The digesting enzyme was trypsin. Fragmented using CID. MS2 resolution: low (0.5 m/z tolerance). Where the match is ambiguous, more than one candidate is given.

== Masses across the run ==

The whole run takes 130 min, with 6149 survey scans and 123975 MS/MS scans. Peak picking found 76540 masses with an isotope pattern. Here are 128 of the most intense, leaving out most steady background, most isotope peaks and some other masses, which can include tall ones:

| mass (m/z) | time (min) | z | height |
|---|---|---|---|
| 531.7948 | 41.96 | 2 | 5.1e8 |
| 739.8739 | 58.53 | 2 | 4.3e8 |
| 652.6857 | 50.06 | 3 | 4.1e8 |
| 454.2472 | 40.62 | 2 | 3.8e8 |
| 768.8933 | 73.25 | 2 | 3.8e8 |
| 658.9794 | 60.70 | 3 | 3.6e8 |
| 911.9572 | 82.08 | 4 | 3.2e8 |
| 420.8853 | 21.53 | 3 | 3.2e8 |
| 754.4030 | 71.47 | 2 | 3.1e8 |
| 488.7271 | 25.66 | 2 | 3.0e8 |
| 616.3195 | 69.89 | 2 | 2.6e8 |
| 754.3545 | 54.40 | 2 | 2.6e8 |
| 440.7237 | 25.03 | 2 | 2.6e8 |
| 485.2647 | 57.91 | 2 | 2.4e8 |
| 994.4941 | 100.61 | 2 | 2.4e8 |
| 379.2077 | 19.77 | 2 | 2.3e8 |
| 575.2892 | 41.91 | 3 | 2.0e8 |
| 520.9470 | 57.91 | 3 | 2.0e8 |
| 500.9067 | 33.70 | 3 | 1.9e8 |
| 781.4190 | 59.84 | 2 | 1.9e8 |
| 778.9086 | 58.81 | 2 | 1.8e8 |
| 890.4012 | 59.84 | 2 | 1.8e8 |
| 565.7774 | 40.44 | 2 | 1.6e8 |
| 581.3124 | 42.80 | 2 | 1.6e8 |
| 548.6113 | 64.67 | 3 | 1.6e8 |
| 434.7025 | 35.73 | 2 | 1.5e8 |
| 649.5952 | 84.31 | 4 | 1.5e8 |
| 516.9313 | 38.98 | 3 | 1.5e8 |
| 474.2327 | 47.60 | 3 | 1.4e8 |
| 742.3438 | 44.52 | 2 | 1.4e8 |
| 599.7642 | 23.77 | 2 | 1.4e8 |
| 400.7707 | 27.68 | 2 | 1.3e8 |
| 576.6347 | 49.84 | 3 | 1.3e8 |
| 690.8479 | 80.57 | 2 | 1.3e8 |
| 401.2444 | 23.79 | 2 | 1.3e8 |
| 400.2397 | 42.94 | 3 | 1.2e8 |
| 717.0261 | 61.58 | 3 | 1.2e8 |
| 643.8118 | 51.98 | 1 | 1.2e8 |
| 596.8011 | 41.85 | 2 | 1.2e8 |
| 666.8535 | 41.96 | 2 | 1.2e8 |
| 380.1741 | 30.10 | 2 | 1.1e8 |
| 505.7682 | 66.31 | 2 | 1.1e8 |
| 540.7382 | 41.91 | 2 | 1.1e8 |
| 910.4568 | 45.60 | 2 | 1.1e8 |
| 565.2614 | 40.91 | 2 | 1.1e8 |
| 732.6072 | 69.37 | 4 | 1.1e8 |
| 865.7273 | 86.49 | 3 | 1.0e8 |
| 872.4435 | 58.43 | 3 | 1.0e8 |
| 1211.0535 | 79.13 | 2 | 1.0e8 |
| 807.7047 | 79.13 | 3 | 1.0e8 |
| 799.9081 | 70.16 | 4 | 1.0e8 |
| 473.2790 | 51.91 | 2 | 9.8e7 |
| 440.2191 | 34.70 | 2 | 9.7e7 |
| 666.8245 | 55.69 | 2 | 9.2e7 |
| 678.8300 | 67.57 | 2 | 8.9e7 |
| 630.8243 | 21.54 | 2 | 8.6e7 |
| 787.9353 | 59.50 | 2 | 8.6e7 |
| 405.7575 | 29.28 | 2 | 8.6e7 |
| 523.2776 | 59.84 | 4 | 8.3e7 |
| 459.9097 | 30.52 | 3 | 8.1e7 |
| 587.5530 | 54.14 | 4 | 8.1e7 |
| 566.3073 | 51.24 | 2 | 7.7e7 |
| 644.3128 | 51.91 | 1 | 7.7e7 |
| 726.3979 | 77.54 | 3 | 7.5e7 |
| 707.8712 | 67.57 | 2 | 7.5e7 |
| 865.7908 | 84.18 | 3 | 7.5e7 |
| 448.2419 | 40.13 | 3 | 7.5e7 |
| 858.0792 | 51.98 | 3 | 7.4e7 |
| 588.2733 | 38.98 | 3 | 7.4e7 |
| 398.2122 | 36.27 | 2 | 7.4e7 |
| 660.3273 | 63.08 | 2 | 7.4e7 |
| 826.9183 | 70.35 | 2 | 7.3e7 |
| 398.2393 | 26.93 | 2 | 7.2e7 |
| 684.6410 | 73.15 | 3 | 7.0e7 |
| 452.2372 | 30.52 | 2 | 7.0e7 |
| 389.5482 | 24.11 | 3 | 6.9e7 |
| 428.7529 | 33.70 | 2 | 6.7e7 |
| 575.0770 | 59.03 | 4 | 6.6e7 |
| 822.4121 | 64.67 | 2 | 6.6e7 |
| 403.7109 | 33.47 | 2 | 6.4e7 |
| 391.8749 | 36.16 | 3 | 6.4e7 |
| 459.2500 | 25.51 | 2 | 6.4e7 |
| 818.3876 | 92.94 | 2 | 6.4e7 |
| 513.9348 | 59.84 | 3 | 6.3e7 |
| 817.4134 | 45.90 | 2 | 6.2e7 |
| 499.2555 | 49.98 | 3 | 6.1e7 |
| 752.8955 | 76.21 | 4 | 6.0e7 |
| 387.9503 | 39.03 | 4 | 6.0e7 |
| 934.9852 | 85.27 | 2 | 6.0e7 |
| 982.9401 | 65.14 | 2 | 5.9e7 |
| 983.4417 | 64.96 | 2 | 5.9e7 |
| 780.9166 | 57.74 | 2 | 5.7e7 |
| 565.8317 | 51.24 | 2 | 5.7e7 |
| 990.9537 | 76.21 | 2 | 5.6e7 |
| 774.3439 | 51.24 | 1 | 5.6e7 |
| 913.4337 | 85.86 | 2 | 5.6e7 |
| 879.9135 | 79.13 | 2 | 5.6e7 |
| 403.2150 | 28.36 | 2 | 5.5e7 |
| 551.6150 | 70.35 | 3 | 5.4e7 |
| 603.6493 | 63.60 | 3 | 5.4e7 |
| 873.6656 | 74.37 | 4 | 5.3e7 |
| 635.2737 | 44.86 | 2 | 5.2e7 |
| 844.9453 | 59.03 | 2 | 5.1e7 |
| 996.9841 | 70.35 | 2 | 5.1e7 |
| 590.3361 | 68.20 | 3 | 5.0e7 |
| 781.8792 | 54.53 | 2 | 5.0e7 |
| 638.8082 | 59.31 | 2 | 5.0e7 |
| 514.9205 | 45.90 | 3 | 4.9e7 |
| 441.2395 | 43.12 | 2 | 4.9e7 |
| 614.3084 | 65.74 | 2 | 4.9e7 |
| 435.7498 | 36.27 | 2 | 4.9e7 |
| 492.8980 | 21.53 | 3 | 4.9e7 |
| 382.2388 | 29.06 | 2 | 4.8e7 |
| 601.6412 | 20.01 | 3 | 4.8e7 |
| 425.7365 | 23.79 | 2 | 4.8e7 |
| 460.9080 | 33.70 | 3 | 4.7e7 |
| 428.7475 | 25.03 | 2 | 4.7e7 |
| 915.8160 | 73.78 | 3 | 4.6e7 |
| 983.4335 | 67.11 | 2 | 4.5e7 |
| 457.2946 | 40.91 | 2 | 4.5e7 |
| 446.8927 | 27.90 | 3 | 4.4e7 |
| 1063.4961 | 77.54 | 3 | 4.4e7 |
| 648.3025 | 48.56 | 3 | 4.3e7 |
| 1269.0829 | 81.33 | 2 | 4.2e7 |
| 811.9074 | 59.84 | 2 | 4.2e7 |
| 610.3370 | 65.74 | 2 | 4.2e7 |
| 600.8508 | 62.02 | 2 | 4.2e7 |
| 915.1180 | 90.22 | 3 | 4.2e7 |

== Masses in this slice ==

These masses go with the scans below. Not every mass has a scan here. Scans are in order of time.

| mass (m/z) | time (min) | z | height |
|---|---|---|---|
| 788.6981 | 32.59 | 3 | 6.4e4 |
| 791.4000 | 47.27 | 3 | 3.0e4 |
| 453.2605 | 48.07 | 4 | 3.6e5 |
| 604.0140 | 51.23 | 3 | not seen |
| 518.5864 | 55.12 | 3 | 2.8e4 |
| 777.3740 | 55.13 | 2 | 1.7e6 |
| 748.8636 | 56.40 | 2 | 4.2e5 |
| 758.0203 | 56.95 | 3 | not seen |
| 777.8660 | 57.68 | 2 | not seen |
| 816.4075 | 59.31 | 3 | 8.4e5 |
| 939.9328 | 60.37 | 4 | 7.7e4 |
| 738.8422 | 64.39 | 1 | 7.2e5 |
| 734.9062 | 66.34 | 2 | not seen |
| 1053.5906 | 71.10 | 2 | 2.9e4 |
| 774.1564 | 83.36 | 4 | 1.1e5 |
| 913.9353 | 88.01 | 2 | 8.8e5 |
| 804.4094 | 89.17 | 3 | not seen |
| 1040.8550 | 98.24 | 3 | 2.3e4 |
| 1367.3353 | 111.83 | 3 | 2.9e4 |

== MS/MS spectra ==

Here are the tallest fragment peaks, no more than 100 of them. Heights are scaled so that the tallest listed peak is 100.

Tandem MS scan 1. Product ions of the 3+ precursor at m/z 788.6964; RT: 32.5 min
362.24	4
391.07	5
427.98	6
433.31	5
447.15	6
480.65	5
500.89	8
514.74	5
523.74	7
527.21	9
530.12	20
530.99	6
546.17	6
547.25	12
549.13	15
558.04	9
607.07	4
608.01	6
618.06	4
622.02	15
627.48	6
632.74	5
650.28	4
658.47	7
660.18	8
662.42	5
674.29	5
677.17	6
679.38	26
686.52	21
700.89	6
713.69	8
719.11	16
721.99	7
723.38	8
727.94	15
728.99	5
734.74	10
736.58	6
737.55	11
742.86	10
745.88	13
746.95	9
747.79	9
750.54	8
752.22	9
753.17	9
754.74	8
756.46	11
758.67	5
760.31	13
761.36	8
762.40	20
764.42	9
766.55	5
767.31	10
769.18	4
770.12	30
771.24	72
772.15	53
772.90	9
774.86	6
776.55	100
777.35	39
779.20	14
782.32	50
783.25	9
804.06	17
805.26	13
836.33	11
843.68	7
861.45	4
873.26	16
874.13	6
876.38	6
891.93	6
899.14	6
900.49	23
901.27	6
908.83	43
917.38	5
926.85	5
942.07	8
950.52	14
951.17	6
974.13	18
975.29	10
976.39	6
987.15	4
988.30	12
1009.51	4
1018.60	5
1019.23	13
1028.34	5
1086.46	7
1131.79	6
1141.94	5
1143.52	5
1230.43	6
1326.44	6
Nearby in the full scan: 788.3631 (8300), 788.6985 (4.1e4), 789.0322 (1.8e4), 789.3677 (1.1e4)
Explained peaks: 530.12 [y4], 873.26 [y7], 974.13 [y8], 1230.43 [y10], 727.94 [y12^2+], 771.24 [y13^2+], 900.49 [y15^2+], 745.88 [b13^2+], 917.38 [b16^2+], 546.17 [b5-H2O], 1028.34 [b9-H2O], 679.38 [y17^3+ or b18-H2O^3+], 782.32 [p-H2O^3+], 530.99 [y4 M+1], 874.13 [y7 M+1], 975.29 [y8 M+1]
Suggested sequence: EPTHVEESHSQQTTLEYGYK via the M+1 peak [0.90]

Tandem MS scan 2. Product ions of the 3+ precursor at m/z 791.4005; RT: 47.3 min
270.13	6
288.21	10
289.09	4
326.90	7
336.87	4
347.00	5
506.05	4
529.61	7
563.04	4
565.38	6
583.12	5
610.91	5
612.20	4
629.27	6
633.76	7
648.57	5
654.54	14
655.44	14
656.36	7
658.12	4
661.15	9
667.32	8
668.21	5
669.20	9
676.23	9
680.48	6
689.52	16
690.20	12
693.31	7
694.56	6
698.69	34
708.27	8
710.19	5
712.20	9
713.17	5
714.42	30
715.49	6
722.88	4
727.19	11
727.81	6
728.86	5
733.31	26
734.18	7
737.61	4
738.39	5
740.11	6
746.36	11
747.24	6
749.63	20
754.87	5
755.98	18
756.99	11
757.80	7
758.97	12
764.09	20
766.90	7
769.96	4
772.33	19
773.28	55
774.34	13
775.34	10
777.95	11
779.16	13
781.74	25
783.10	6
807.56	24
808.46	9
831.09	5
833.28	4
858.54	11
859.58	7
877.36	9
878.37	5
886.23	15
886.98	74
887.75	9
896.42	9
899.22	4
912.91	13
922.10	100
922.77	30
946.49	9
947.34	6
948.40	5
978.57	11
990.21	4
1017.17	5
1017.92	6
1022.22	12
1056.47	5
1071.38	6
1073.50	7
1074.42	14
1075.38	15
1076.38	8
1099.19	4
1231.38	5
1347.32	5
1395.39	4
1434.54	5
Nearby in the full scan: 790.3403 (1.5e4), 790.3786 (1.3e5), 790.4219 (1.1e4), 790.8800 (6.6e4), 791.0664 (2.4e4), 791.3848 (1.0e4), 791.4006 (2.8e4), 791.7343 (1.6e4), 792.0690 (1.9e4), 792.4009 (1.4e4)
Explained peaks: 693.31 [y13^2+], 807.56 [y15^2+], 922.10 [y18^2+], 978.57 [y19^2+], 1022.22 [y20^2+], 714.42 [y21^3+], 733.31 [y22^3+], 1073.50 [b12]
Suggested sequence: SSGPSLAGTVESRPQTPLSEASGR via the M+1 peak [0.50]

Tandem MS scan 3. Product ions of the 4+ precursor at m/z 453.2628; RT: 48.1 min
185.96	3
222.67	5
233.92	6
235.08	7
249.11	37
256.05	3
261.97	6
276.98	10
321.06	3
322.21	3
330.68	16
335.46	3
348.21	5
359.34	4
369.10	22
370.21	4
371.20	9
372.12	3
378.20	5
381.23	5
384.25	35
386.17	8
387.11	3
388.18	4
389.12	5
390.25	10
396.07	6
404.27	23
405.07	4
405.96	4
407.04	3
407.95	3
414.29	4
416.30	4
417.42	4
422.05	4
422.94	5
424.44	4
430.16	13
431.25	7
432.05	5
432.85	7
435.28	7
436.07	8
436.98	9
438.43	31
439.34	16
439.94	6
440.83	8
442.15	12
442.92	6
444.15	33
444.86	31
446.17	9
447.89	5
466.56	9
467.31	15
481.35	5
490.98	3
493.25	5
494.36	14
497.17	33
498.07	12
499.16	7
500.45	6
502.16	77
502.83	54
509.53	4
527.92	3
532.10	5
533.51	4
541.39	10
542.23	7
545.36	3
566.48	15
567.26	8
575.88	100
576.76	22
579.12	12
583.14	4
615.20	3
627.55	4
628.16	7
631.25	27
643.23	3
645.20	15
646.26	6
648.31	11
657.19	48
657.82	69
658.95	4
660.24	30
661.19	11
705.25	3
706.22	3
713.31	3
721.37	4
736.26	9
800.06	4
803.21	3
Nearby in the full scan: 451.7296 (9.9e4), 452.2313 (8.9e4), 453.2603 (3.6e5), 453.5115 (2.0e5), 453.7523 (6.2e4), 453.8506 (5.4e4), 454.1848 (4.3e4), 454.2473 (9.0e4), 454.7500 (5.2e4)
Explained peaks: 390.25 [y3], 466.56 [y9^2+], 502.16 [y10^2+], 575.88 [y11^2+], 384.25 [y11^3+], 657.82 [y12^2+], 438.43 [y12^3+], 256.05 [b2], 369.10 [b3], 497.17 [b4], 249.11 [b4^2+], 660.24 [b5], 330.68 [b5^2+], 404.27 [b6^2+], 430.16 [y4-NH3], 370.21 [b3 M+1], 498.07 [b4 M+1], 661.19 [b5 M+1]
Suggested sequence: RVIQYFATIAVTGDKK [0.95]

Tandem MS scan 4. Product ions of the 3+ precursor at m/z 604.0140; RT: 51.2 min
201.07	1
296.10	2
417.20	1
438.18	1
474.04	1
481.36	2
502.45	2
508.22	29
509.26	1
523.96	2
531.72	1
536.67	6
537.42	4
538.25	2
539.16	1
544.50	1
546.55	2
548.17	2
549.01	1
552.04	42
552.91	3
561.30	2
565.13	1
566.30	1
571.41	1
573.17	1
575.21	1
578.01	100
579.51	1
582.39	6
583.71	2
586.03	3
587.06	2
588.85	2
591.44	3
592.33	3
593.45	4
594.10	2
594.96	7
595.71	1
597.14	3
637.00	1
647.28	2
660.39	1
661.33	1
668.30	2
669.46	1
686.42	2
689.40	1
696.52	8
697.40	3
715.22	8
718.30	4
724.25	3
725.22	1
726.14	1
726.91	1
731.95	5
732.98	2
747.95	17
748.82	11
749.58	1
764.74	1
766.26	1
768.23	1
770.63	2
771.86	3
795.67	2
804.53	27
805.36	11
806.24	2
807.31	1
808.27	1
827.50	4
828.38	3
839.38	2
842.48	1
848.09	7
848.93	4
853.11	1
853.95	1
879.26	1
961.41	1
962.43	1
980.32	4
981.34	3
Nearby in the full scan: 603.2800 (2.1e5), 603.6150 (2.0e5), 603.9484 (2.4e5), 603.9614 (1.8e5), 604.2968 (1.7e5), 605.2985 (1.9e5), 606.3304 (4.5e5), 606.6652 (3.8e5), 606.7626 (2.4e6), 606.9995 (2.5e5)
Explained peaks: 647.28 [y6], 718.30 [y7], 827.50 [y15^2+], 552.04 [y15^3+], 582.39 [b10^2+]
Suggested sequence: RVIQYFATIAVTGDKK [0.90]

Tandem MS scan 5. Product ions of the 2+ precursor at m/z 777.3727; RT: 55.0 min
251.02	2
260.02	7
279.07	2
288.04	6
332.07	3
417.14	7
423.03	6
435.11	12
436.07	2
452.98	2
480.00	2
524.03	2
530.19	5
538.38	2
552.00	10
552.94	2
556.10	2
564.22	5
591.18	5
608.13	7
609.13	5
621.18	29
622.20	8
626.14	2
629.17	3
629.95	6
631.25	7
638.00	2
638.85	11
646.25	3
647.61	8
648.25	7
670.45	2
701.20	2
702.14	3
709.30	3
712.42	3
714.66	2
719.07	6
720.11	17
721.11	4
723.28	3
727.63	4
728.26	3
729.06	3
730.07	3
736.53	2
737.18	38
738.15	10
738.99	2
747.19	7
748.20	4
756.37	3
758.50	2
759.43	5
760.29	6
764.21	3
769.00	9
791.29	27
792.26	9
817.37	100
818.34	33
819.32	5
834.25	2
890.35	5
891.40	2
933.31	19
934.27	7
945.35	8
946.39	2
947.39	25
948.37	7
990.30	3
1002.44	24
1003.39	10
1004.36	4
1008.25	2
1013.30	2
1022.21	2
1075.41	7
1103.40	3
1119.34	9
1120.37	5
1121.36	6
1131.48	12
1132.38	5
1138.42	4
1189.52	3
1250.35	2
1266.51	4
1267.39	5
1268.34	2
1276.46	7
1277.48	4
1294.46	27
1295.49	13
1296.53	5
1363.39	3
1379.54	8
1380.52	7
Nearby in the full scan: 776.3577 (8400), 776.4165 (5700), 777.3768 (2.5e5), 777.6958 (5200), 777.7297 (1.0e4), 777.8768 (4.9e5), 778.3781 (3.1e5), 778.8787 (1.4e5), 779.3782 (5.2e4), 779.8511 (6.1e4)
Explained peaks: 288.04 [y2], 435.11 [y3], 564.22 [y4], 621.18 [y5], 817.37 [y7], 945.35 [y8], 1002.44 [y9], 1131.48 [y10], 1294.46 [y11], 647.61 [y11^2+], 260.02 [b2], 423.03 [b3], 552.00 [b4], 609.13 [b5], 737.18 [b6], 834.25 [b7], 933.31 [b8], 990.30 [b9], 1119.34 [b10], 1266.51 [b11], 1379.54 [b12], 417.14 [y3-H2O], 1276.46 [y11-H2O], 638.85 [y11-H2O^2+], 591.18 [b5-H2O], 720.11 [b6-NH3], 769.00 [p-NH3^2+], 436.07 [y3 M+1], 552.94 [b4 M+1], 622.20 [y5 M+1], 721.11 [b6-NH3 M+1], 738.15 [b6 M+1], 818.34 [y7 M+1], 934.27 [b8 M+1], 946.39 [y8 M+1], 1003.39 [y9 M+1], 1120.37 [b10 M+1], 1132.38 [y10 M+1], 1295.49 [y11 M+1], 1380.52 [b12 M+1]
Suggested sequence: VC(cam)YEGQPVGEFIR [0.99]

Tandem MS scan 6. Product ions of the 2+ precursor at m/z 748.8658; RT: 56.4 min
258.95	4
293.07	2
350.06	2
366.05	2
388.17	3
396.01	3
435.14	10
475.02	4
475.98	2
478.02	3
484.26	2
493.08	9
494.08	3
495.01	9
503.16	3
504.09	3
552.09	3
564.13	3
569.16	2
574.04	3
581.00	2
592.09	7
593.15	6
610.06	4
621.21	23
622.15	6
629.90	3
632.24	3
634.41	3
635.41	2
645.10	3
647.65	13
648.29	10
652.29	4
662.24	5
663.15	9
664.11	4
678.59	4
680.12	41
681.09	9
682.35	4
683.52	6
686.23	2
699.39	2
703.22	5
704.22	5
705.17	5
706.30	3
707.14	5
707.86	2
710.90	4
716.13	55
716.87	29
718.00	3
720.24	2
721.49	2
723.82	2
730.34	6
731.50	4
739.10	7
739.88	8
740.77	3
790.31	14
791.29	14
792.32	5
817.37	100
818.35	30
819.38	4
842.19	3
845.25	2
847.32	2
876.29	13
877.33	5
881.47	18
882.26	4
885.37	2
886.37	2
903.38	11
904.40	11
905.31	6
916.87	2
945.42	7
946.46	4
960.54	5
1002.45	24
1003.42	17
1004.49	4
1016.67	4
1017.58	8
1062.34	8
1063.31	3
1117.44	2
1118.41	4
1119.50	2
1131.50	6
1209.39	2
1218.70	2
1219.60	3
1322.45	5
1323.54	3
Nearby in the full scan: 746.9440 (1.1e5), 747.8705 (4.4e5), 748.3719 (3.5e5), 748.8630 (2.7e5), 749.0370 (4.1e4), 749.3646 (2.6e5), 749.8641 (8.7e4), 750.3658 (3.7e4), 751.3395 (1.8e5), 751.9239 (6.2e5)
Compared with scan 5, the neutral mass is about 57.01 Da lighter. Shared peaks include scan 5's y3, y4, y5, y7, y8, y9, y10 and y11^2+. Moved by the same mass: scan 5's b3 to 366.05, b4 to 495.01, b5 to 552.09, b6 to 680.12, b8 to 876.29.
Explained peaks: 435.14 [y3], 564.13 [y4], 621.21 [y5], 720.24 [y6], 817.37 [y7], 945.42 [y8], 1002.45 [y9], 1131.50 [y10], 647.65 [y11^2+], 366.05 [b3], 495.01 [b4], 552.09 [b5], 680.12 [b6], 876.29 [b8], 1062.34 [b10], 1209.39 [b11], 1322.45 [b12], 662.24 [b6-H2O], 663.15 [b6-NH3], 622.15 [y5 M+1], 664.11 [b6-NH3 M+1], 681.09 [b6 M+1], 818.35 [y7 M+1], 877.33 [b8 M+1], 946.46 [y8 M+1], 1003.42 [y9 M+1], 1063.31 [b10 M+1], 1323.54 [b12 M+1]
Suggested sequence: VCYEGQPVGEFIR [0.99]

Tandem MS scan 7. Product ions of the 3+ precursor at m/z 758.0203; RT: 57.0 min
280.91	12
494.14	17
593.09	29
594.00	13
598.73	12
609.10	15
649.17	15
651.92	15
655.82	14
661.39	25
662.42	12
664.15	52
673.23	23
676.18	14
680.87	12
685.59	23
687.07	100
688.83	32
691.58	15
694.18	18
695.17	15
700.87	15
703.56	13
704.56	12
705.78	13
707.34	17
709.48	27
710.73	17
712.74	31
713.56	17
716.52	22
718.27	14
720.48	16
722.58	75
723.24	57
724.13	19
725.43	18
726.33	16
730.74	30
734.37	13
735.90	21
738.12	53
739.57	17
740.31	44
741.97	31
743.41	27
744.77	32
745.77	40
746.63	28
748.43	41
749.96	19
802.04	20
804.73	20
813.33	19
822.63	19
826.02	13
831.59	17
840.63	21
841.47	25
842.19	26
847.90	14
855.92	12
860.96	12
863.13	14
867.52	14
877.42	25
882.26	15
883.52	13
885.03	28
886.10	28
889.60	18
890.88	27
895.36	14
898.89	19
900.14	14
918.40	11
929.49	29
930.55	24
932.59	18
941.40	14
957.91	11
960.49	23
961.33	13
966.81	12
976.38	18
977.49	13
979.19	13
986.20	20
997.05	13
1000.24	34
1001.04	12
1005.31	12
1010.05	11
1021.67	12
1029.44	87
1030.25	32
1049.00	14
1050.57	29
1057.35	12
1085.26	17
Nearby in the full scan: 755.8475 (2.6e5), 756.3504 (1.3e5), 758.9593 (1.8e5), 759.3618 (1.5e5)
Explained peaks: 494.14 [y4], 722.58 [y12^2+], 886.10 [y15^2+], 979.19 [y17^2+], 1029.44 [y18^2+], 687.07 [y18^3+], 840.63 [b15^2+], 941.40 [b17^2+], 929.49 [y16^2+ or a9]
Suggested sequence: TLTVSGLREDDAEEYVCESR [0.99]

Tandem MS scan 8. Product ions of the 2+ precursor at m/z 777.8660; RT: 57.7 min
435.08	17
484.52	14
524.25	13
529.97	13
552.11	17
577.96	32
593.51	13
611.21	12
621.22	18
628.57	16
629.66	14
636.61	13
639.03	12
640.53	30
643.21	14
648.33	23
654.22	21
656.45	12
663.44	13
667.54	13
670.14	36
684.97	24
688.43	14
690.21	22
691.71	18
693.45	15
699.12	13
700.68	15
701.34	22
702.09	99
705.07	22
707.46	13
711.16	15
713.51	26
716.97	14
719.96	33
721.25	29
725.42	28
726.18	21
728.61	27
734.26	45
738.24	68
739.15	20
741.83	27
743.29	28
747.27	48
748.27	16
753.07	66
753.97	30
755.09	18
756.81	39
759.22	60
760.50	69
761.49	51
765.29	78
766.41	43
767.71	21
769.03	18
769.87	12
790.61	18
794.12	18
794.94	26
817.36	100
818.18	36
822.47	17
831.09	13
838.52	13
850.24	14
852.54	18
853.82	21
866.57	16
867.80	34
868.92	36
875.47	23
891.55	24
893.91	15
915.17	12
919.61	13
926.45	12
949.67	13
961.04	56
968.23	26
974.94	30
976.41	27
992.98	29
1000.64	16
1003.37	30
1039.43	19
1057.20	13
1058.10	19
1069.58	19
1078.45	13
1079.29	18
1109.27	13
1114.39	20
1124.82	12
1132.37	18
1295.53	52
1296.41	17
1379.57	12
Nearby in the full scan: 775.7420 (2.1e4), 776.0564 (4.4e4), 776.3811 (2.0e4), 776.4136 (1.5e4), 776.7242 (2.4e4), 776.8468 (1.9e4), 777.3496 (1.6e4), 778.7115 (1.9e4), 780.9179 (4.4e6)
Relative to scan 5, this peptide measures about 0.99 Da heavier. Shared peaks include that scan's b4, y3, y5 and y7.
Explained peaks: 435.08 [y3], 621.22 [y5], 817.36 [y7], 1003.37 [y9], 1132.37 [y10], 1295.53 [y11], 552.11 [b4], 738.24 [b6], 721.25 [b6-NH3], 769.03 [p-H2O^2+], 739.15 [b6 M+1], 818.18 [y7 M+1], 1296.41 [y11 M+1]
Suggested sequence: VC(cam)YEGQ(deam)PVGEFIR [0.95]

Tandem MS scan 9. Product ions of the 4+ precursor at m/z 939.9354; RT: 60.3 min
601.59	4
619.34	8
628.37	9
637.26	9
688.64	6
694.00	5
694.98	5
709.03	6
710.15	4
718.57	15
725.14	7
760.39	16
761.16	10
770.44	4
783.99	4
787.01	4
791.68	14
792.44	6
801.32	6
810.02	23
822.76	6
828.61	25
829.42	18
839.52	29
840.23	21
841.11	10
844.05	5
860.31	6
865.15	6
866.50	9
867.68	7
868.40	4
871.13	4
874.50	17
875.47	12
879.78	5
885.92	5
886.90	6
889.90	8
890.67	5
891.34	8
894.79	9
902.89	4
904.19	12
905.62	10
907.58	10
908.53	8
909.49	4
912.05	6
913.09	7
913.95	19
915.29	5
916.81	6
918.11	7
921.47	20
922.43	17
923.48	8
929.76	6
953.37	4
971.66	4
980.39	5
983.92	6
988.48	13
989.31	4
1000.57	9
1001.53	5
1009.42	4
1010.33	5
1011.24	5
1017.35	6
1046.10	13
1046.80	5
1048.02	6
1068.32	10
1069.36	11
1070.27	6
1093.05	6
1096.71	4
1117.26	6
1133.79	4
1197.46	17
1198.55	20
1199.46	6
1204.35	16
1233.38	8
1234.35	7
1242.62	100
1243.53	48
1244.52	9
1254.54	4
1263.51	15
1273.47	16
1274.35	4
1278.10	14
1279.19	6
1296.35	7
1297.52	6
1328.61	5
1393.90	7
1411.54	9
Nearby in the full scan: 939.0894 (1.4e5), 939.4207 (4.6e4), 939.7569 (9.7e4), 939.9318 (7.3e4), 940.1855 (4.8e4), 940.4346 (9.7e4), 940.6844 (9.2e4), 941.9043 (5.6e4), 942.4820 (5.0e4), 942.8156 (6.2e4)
Explained peaks: 1093.05 [y19^2+], 1242.62 [y22^2+], 1278.10 [y23^2+], 770.44 [b7], 1000.57 [b9], 1273.47 [b12], 637.26 [b12^2+], 1274.35 [b12 M+1]
Suggested sequence: TQEKPEGTETTAPTTN(deam)GSLGDPSKEVEYVC(cam)ELC(cam)K [0.70]

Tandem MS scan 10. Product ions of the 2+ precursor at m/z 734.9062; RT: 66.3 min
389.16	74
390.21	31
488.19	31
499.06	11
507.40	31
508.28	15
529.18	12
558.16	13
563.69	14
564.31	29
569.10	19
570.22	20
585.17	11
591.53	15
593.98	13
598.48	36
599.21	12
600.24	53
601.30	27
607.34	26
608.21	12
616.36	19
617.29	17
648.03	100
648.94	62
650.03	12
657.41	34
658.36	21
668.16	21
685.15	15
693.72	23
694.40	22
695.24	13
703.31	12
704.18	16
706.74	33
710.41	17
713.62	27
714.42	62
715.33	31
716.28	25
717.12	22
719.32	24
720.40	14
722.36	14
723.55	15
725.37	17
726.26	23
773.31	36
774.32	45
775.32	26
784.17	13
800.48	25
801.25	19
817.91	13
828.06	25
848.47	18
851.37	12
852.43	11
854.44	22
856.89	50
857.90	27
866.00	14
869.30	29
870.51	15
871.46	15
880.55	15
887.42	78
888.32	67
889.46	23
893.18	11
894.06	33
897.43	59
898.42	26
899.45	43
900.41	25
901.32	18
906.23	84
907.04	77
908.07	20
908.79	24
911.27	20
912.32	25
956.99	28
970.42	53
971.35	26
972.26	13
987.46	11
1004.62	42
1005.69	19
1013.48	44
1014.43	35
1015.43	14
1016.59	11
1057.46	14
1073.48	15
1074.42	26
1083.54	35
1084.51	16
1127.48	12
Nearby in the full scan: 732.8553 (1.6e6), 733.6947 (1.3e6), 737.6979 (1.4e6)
Explained peaks: 600.24 [y6], 899.45 [y9], 970.42 [y10], 1083.54 [y11], 570.22 [b6], 685.15 [b7], 869.30 [b9], 668.16 [b7-NH3], 851.37 [b9-H2O], 601.30 [y6 M+1], 900.41 [y9 M+1], 971.35 [y10 M+1], 1084.51 [y11 M+1]
Suggested sequence: GN(deam)NVLADAIPITAAK [0.70]; alternatively GNN(deam)VLADAIPITAAK [0.20]
Positional isomers that this scan does not fully resolve.

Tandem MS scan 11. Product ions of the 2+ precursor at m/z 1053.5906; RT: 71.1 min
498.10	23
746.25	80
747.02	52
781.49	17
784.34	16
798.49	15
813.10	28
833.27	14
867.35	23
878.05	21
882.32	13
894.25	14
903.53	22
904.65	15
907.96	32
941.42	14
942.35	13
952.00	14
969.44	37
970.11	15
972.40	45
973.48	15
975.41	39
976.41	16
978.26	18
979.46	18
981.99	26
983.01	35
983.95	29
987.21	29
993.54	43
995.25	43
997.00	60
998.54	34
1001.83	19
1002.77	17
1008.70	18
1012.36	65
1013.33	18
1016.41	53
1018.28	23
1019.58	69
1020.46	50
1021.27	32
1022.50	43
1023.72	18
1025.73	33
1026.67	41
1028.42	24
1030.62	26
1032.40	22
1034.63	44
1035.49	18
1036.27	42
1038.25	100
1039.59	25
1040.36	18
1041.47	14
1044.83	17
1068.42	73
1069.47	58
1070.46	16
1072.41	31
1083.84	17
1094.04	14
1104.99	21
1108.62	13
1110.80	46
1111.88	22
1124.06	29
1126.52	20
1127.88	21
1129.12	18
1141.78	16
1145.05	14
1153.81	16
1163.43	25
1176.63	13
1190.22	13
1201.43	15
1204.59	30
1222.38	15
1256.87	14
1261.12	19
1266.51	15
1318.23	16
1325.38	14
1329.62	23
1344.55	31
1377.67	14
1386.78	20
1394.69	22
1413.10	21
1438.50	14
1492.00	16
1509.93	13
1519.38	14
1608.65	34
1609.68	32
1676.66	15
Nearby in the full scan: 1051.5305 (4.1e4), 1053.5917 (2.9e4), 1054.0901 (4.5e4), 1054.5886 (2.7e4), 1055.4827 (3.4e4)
Explained peaks: 941.42 [y8], 1038.25 [y9], 1325.38 [y12], 1438.50 [y13], 1608.65 [y15], 997.00 [y18^2+], 498.10 [b4], 882.32 [b8], 1068.42 [b10], 1069.47 [b10 M+1], 1609.68 [y15 M+1]
Suggested sequence: LRLDVAITGEPPPTATWLR [0.99]

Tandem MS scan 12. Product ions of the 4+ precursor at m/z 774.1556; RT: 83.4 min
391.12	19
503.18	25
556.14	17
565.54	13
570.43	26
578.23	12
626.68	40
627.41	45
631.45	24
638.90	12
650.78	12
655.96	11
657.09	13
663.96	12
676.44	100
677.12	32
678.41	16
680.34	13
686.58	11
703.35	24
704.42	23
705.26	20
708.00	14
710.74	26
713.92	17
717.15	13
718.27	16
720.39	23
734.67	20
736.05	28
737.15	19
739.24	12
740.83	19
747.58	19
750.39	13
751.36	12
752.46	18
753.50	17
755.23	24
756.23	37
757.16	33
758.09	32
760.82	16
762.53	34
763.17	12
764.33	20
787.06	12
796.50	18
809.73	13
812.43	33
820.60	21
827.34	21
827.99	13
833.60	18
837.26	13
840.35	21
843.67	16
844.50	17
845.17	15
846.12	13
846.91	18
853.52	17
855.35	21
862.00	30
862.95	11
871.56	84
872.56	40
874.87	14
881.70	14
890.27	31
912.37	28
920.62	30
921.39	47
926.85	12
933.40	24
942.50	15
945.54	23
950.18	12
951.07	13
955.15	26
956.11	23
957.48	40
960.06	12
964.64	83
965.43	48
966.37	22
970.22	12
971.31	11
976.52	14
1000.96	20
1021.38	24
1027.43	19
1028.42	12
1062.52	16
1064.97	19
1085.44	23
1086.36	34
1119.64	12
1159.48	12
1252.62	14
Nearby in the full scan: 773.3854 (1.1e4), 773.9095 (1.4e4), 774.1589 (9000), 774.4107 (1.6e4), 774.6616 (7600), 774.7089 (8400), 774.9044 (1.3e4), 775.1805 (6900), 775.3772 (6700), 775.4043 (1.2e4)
Explained peaks: 855.35 [y7], 1085.44 [y9], 871.56 [y16^2+], 921.39 [y17^2+], 570.43 [b10^2+], 1252.62 [b11], 676.44 [b12^2+], 762.53 [b14^2+], 812.43 [b15^2+], 955.15 [b18^2+], 1119.64 [b21^2+]
Suggested sequence: NIILEEGKEILVGDVGQTVDDPYTTFVK via the M+1 peak [0.85]

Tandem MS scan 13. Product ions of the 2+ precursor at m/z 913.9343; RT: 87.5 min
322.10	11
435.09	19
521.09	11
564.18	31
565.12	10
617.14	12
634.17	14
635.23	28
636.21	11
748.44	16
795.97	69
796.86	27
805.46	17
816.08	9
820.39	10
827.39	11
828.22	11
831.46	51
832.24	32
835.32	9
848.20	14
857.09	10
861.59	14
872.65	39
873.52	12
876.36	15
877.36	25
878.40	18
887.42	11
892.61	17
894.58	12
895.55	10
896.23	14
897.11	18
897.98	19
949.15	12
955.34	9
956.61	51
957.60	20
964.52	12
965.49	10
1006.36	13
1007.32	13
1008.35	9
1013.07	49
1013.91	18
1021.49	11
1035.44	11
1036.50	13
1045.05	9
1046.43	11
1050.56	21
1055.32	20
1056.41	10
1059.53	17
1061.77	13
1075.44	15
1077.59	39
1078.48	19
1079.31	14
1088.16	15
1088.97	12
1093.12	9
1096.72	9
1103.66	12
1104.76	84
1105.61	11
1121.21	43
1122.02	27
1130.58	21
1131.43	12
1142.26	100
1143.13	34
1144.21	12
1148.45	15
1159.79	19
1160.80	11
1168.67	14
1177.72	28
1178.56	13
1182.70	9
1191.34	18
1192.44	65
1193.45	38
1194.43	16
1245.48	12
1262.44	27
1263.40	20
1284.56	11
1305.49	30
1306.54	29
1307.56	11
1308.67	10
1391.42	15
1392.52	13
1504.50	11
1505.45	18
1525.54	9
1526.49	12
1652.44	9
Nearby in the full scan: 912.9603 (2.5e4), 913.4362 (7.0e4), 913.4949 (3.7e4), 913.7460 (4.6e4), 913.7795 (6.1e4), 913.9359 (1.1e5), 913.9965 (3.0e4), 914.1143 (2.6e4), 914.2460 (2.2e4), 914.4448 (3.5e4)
Explained peaks: 322.10 [y2], 435.09 [y3], 564.18 [y4], 635.23 [y5], 748.44 [y6], 877.36 [y7], 1006.36 [y8], 1077.59 [y9], 1192.44 [y10], 1305.49 [y11], 1525.54 [y13], 521.09 [b5], 634.17 [b6], 1191.34 [b11], 1262.44 [b12], 1391.42 [b13], 1504.50 [b14], 617.14 [b6-NH3], 565.12 [y4 M+1], 636.21 [y5 M+1], 878.40 [y7 M+1], 1078.48 [y9 M+1], 1193.45 [y10 M+1], 1263.40 [b12 M+1], 1306.54 [y11 M+1], 1392.52 [b13 M+1]
Suggested sequence: NADGYIDAEELAEIFR via the M+1 peak [0.90]

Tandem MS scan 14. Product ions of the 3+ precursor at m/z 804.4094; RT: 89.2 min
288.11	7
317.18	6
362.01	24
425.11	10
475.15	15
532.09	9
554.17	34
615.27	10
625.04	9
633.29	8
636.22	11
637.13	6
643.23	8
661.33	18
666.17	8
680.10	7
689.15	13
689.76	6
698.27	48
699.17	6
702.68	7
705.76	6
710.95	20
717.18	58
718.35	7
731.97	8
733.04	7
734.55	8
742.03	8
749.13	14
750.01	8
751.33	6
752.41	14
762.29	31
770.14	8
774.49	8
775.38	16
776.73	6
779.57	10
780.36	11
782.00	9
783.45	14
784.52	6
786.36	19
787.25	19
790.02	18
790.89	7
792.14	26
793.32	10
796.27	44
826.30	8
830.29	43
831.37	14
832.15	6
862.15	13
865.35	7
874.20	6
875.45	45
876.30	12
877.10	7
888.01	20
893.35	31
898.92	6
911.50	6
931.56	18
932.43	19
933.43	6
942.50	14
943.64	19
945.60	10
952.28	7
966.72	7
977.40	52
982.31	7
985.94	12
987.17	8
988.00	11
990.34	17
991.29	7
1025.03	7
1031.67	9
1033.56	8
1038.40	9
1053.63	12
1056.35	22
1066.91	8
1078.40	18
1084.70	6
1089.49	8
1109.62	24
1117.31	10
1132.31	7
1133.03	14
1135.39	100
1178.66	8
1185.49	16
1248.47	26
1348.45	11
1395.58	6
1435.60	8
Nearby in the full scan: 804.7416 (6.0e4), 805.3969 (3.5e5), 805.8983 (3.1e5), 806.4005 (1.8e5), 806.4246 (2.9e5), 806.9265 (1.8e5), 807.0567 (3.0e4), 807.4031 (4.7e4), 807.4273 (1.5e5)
Explained peaks: 636.22 [y5], 749.13 [y6], 990.34 [y8], 1089.49 [y9], 666.17 [y11^2+], 1084.70 [y19^2+], 734.55 [b7], 952.28 [b9], 661.33 [b12^2+], 710.95 [b13^2+], 775.38 [b14^2+], 945.60 [b17^2+], 1066.91 [b19^2+], 1133.03 [b20^2+], 750.01 [y6 M+1], 991.29 [y8 M+1]
Suggested sequence: LESGHLPSMQQLVQILDNEMK via the M+1 peak [0.90]

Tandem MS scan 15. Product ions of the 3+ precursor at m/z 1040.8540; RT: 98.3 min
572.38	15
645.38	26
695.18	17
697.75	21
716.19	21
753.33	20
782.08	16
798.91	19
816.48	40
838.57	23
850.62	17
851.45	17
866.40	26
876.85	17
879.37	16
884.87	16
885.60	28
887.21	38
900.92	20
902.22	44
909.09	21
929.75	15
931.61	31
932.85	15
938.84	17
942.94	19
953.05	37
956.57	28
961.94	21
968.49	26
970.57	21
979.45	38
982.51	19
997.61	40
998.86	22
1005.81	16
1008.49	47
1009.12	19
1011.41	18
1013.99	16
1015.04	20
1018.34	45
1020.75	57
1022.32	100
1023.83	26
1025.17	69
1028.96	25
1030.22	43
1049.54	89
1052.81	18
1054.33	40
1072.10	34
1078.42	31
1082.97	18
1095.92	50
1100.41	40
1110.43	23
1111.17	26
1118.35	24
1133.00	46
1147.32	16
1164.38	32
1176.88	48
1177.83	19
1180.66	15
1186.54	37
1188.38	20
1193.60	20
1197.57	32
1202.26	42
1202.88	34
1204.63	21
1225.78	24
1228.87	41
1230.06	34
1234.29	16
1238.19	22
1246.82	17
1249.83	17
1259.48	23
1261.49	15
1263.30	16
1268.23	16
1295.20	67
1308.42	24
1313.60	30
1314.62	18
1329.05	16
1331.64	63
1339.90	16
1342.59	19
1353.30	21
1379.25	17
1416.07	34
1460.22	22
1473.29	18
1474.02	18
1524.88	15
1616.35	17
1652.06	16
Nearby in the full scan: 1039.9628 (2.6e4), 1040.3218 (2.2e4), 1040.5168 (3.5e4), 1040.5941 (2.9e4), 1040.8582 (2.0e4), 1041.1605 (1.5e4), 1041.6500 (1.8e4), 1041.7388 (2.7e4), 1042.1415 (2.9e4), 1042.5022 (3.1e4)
Explained peaks: 645.38 [y5], 716.19 [y6], 902.22 [y7], 1225.78 [y20^2+], 816.48 [b14^2+], 931.61 [b16^2+], 1202.88 [b20^2+], 1238.19 [b21^2+], 1295.20 [b22^2+], 1473.29 [b25^2+], 866.40 [y14^2+ or b15^2+]
Suggested sequence: VNTLNKEVQSEFIEVMNEIWANDQIR via the M+1 peak [0.85]; alternatively VNTLNKEVQSEFIEVMN(deam)EIWANDQIR [0.05]
The extra dalton could be deamidation or an isotope peak.

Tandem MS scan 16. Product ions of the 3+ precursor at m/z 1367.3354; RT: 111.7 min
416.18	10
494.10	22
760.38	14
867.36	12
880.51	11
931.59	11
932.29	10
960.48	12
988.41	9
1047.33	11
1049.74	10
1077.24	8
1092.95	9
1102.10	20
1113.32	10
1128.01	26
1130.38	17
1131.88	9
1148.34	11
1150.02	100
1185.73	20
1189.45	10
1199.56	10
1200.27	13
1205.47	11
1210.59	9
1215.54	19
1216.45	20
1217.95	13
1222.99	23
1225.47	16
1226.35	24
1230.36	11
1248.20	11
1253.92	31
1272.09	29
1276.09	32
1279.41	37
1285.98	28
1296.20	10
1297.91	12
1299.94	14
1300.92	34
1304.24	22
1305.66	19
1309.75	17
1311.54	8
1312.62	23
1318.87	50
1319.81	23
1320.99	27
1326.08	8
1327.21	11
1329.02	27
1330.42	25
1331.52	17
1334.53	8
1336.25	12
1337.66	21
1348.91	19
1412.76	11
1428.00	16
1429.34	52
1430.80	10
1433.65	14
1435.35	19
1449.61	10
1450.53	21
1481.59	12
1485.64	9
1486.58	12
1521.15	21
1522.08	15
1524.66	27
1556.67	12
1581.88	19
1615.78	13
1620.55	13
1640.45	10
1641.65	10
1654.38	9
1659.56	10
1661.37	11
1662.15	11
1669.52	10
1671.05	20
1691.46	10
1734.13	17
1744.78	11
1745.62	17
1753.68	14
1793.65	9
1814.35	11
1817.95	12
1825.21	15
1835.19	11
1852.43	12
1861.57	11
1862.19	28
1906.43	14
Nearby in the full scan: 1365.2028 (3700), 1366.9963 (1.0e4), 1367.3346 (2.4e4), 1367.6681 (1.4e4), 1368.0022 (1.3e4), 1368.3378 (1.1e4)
Explained peaks: 760.38 [y6], 960.48 [y8], 1318.87 [y12], 1433.65 [y13], 1102.10 [y19^2+], 1272.09 [y22^2+], 1336.25 [y23^2+], 1485.64 [y26^2+], 1615.78 [y29^2+], 1817.95 [y32^2+], 1861.57 [y33^2+], 1130.38 [b10], 1556.67 [b14], 1225.47 [b11-H2O], 1150.02 [y20-H2O^2+ or y20-NH3^2+], 1215.54 [y21^2+ or a11], 1319.81 [y12 M+1]
Suggested sequence: DYVSQFESSSLGQQLNLNLLENWDTLGSTVSQLQER via the M+1 peak [0.90]

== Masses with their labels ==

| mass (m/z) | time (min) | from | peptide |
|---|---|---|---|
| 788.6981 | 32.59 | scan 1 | EPTHVEESHSQQTTLEYGYK via the M+1 peak |
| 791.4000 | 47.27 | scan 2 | SSGPSLAGTVESRPQTPLSEASGR via the M+1 peak (uncertain) |
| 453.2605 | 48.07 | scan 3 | RVIQYFATIAVTGDKK |
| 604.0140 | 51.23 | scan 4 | RVIQYFATIAVTGDKK |
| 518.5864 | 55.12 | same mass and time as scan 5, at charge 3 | VC(cam)YEGQPVGEFIR |
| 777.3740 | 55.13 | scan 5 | VC(cam)YEGQPVGEFIR |
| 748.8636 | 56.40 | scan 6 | VCYEGQPVGEFIR |
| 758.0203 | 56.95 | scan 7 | TLTVSGLREDDAEEYVCESR |
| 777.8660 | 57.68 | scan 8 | VC(cam)YEGQ(deam)PVGEFIR |
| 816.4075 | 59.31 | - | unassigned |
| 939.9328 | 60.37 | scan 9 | TQEKPEGTETTAPTTN(deam)GSLGDPSKEVEYVC(cam)ELC(cam)K (uncertain) |
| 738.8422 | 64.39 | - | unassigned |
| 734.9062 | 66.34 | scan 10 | GN(deam)NVLADAIPITAAK (site uncertain) |
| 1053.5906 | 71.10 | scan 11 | LRLDVAITGEPPPTATWLR |
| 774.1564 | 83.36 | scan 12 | NIILEEGKEILVGDVGQTVDDPYTTFVK via the M+1 peak |
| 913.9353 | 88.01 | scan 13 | NADGYIDAEELAEIFR via the M+1 peak |
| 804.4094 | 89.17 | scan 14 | LESGHLPSMQQLVQILDNEMK via the M+1 peak |
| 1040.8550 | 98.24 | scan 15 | VNTLNKEVQSEFIEVMNEIWANDQIR via the M+1 peak |
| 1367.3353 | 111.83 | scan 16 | DYVSQFESSSLGQQLNLNLLENWDTLGSTVSQLQER via the M+1 peak |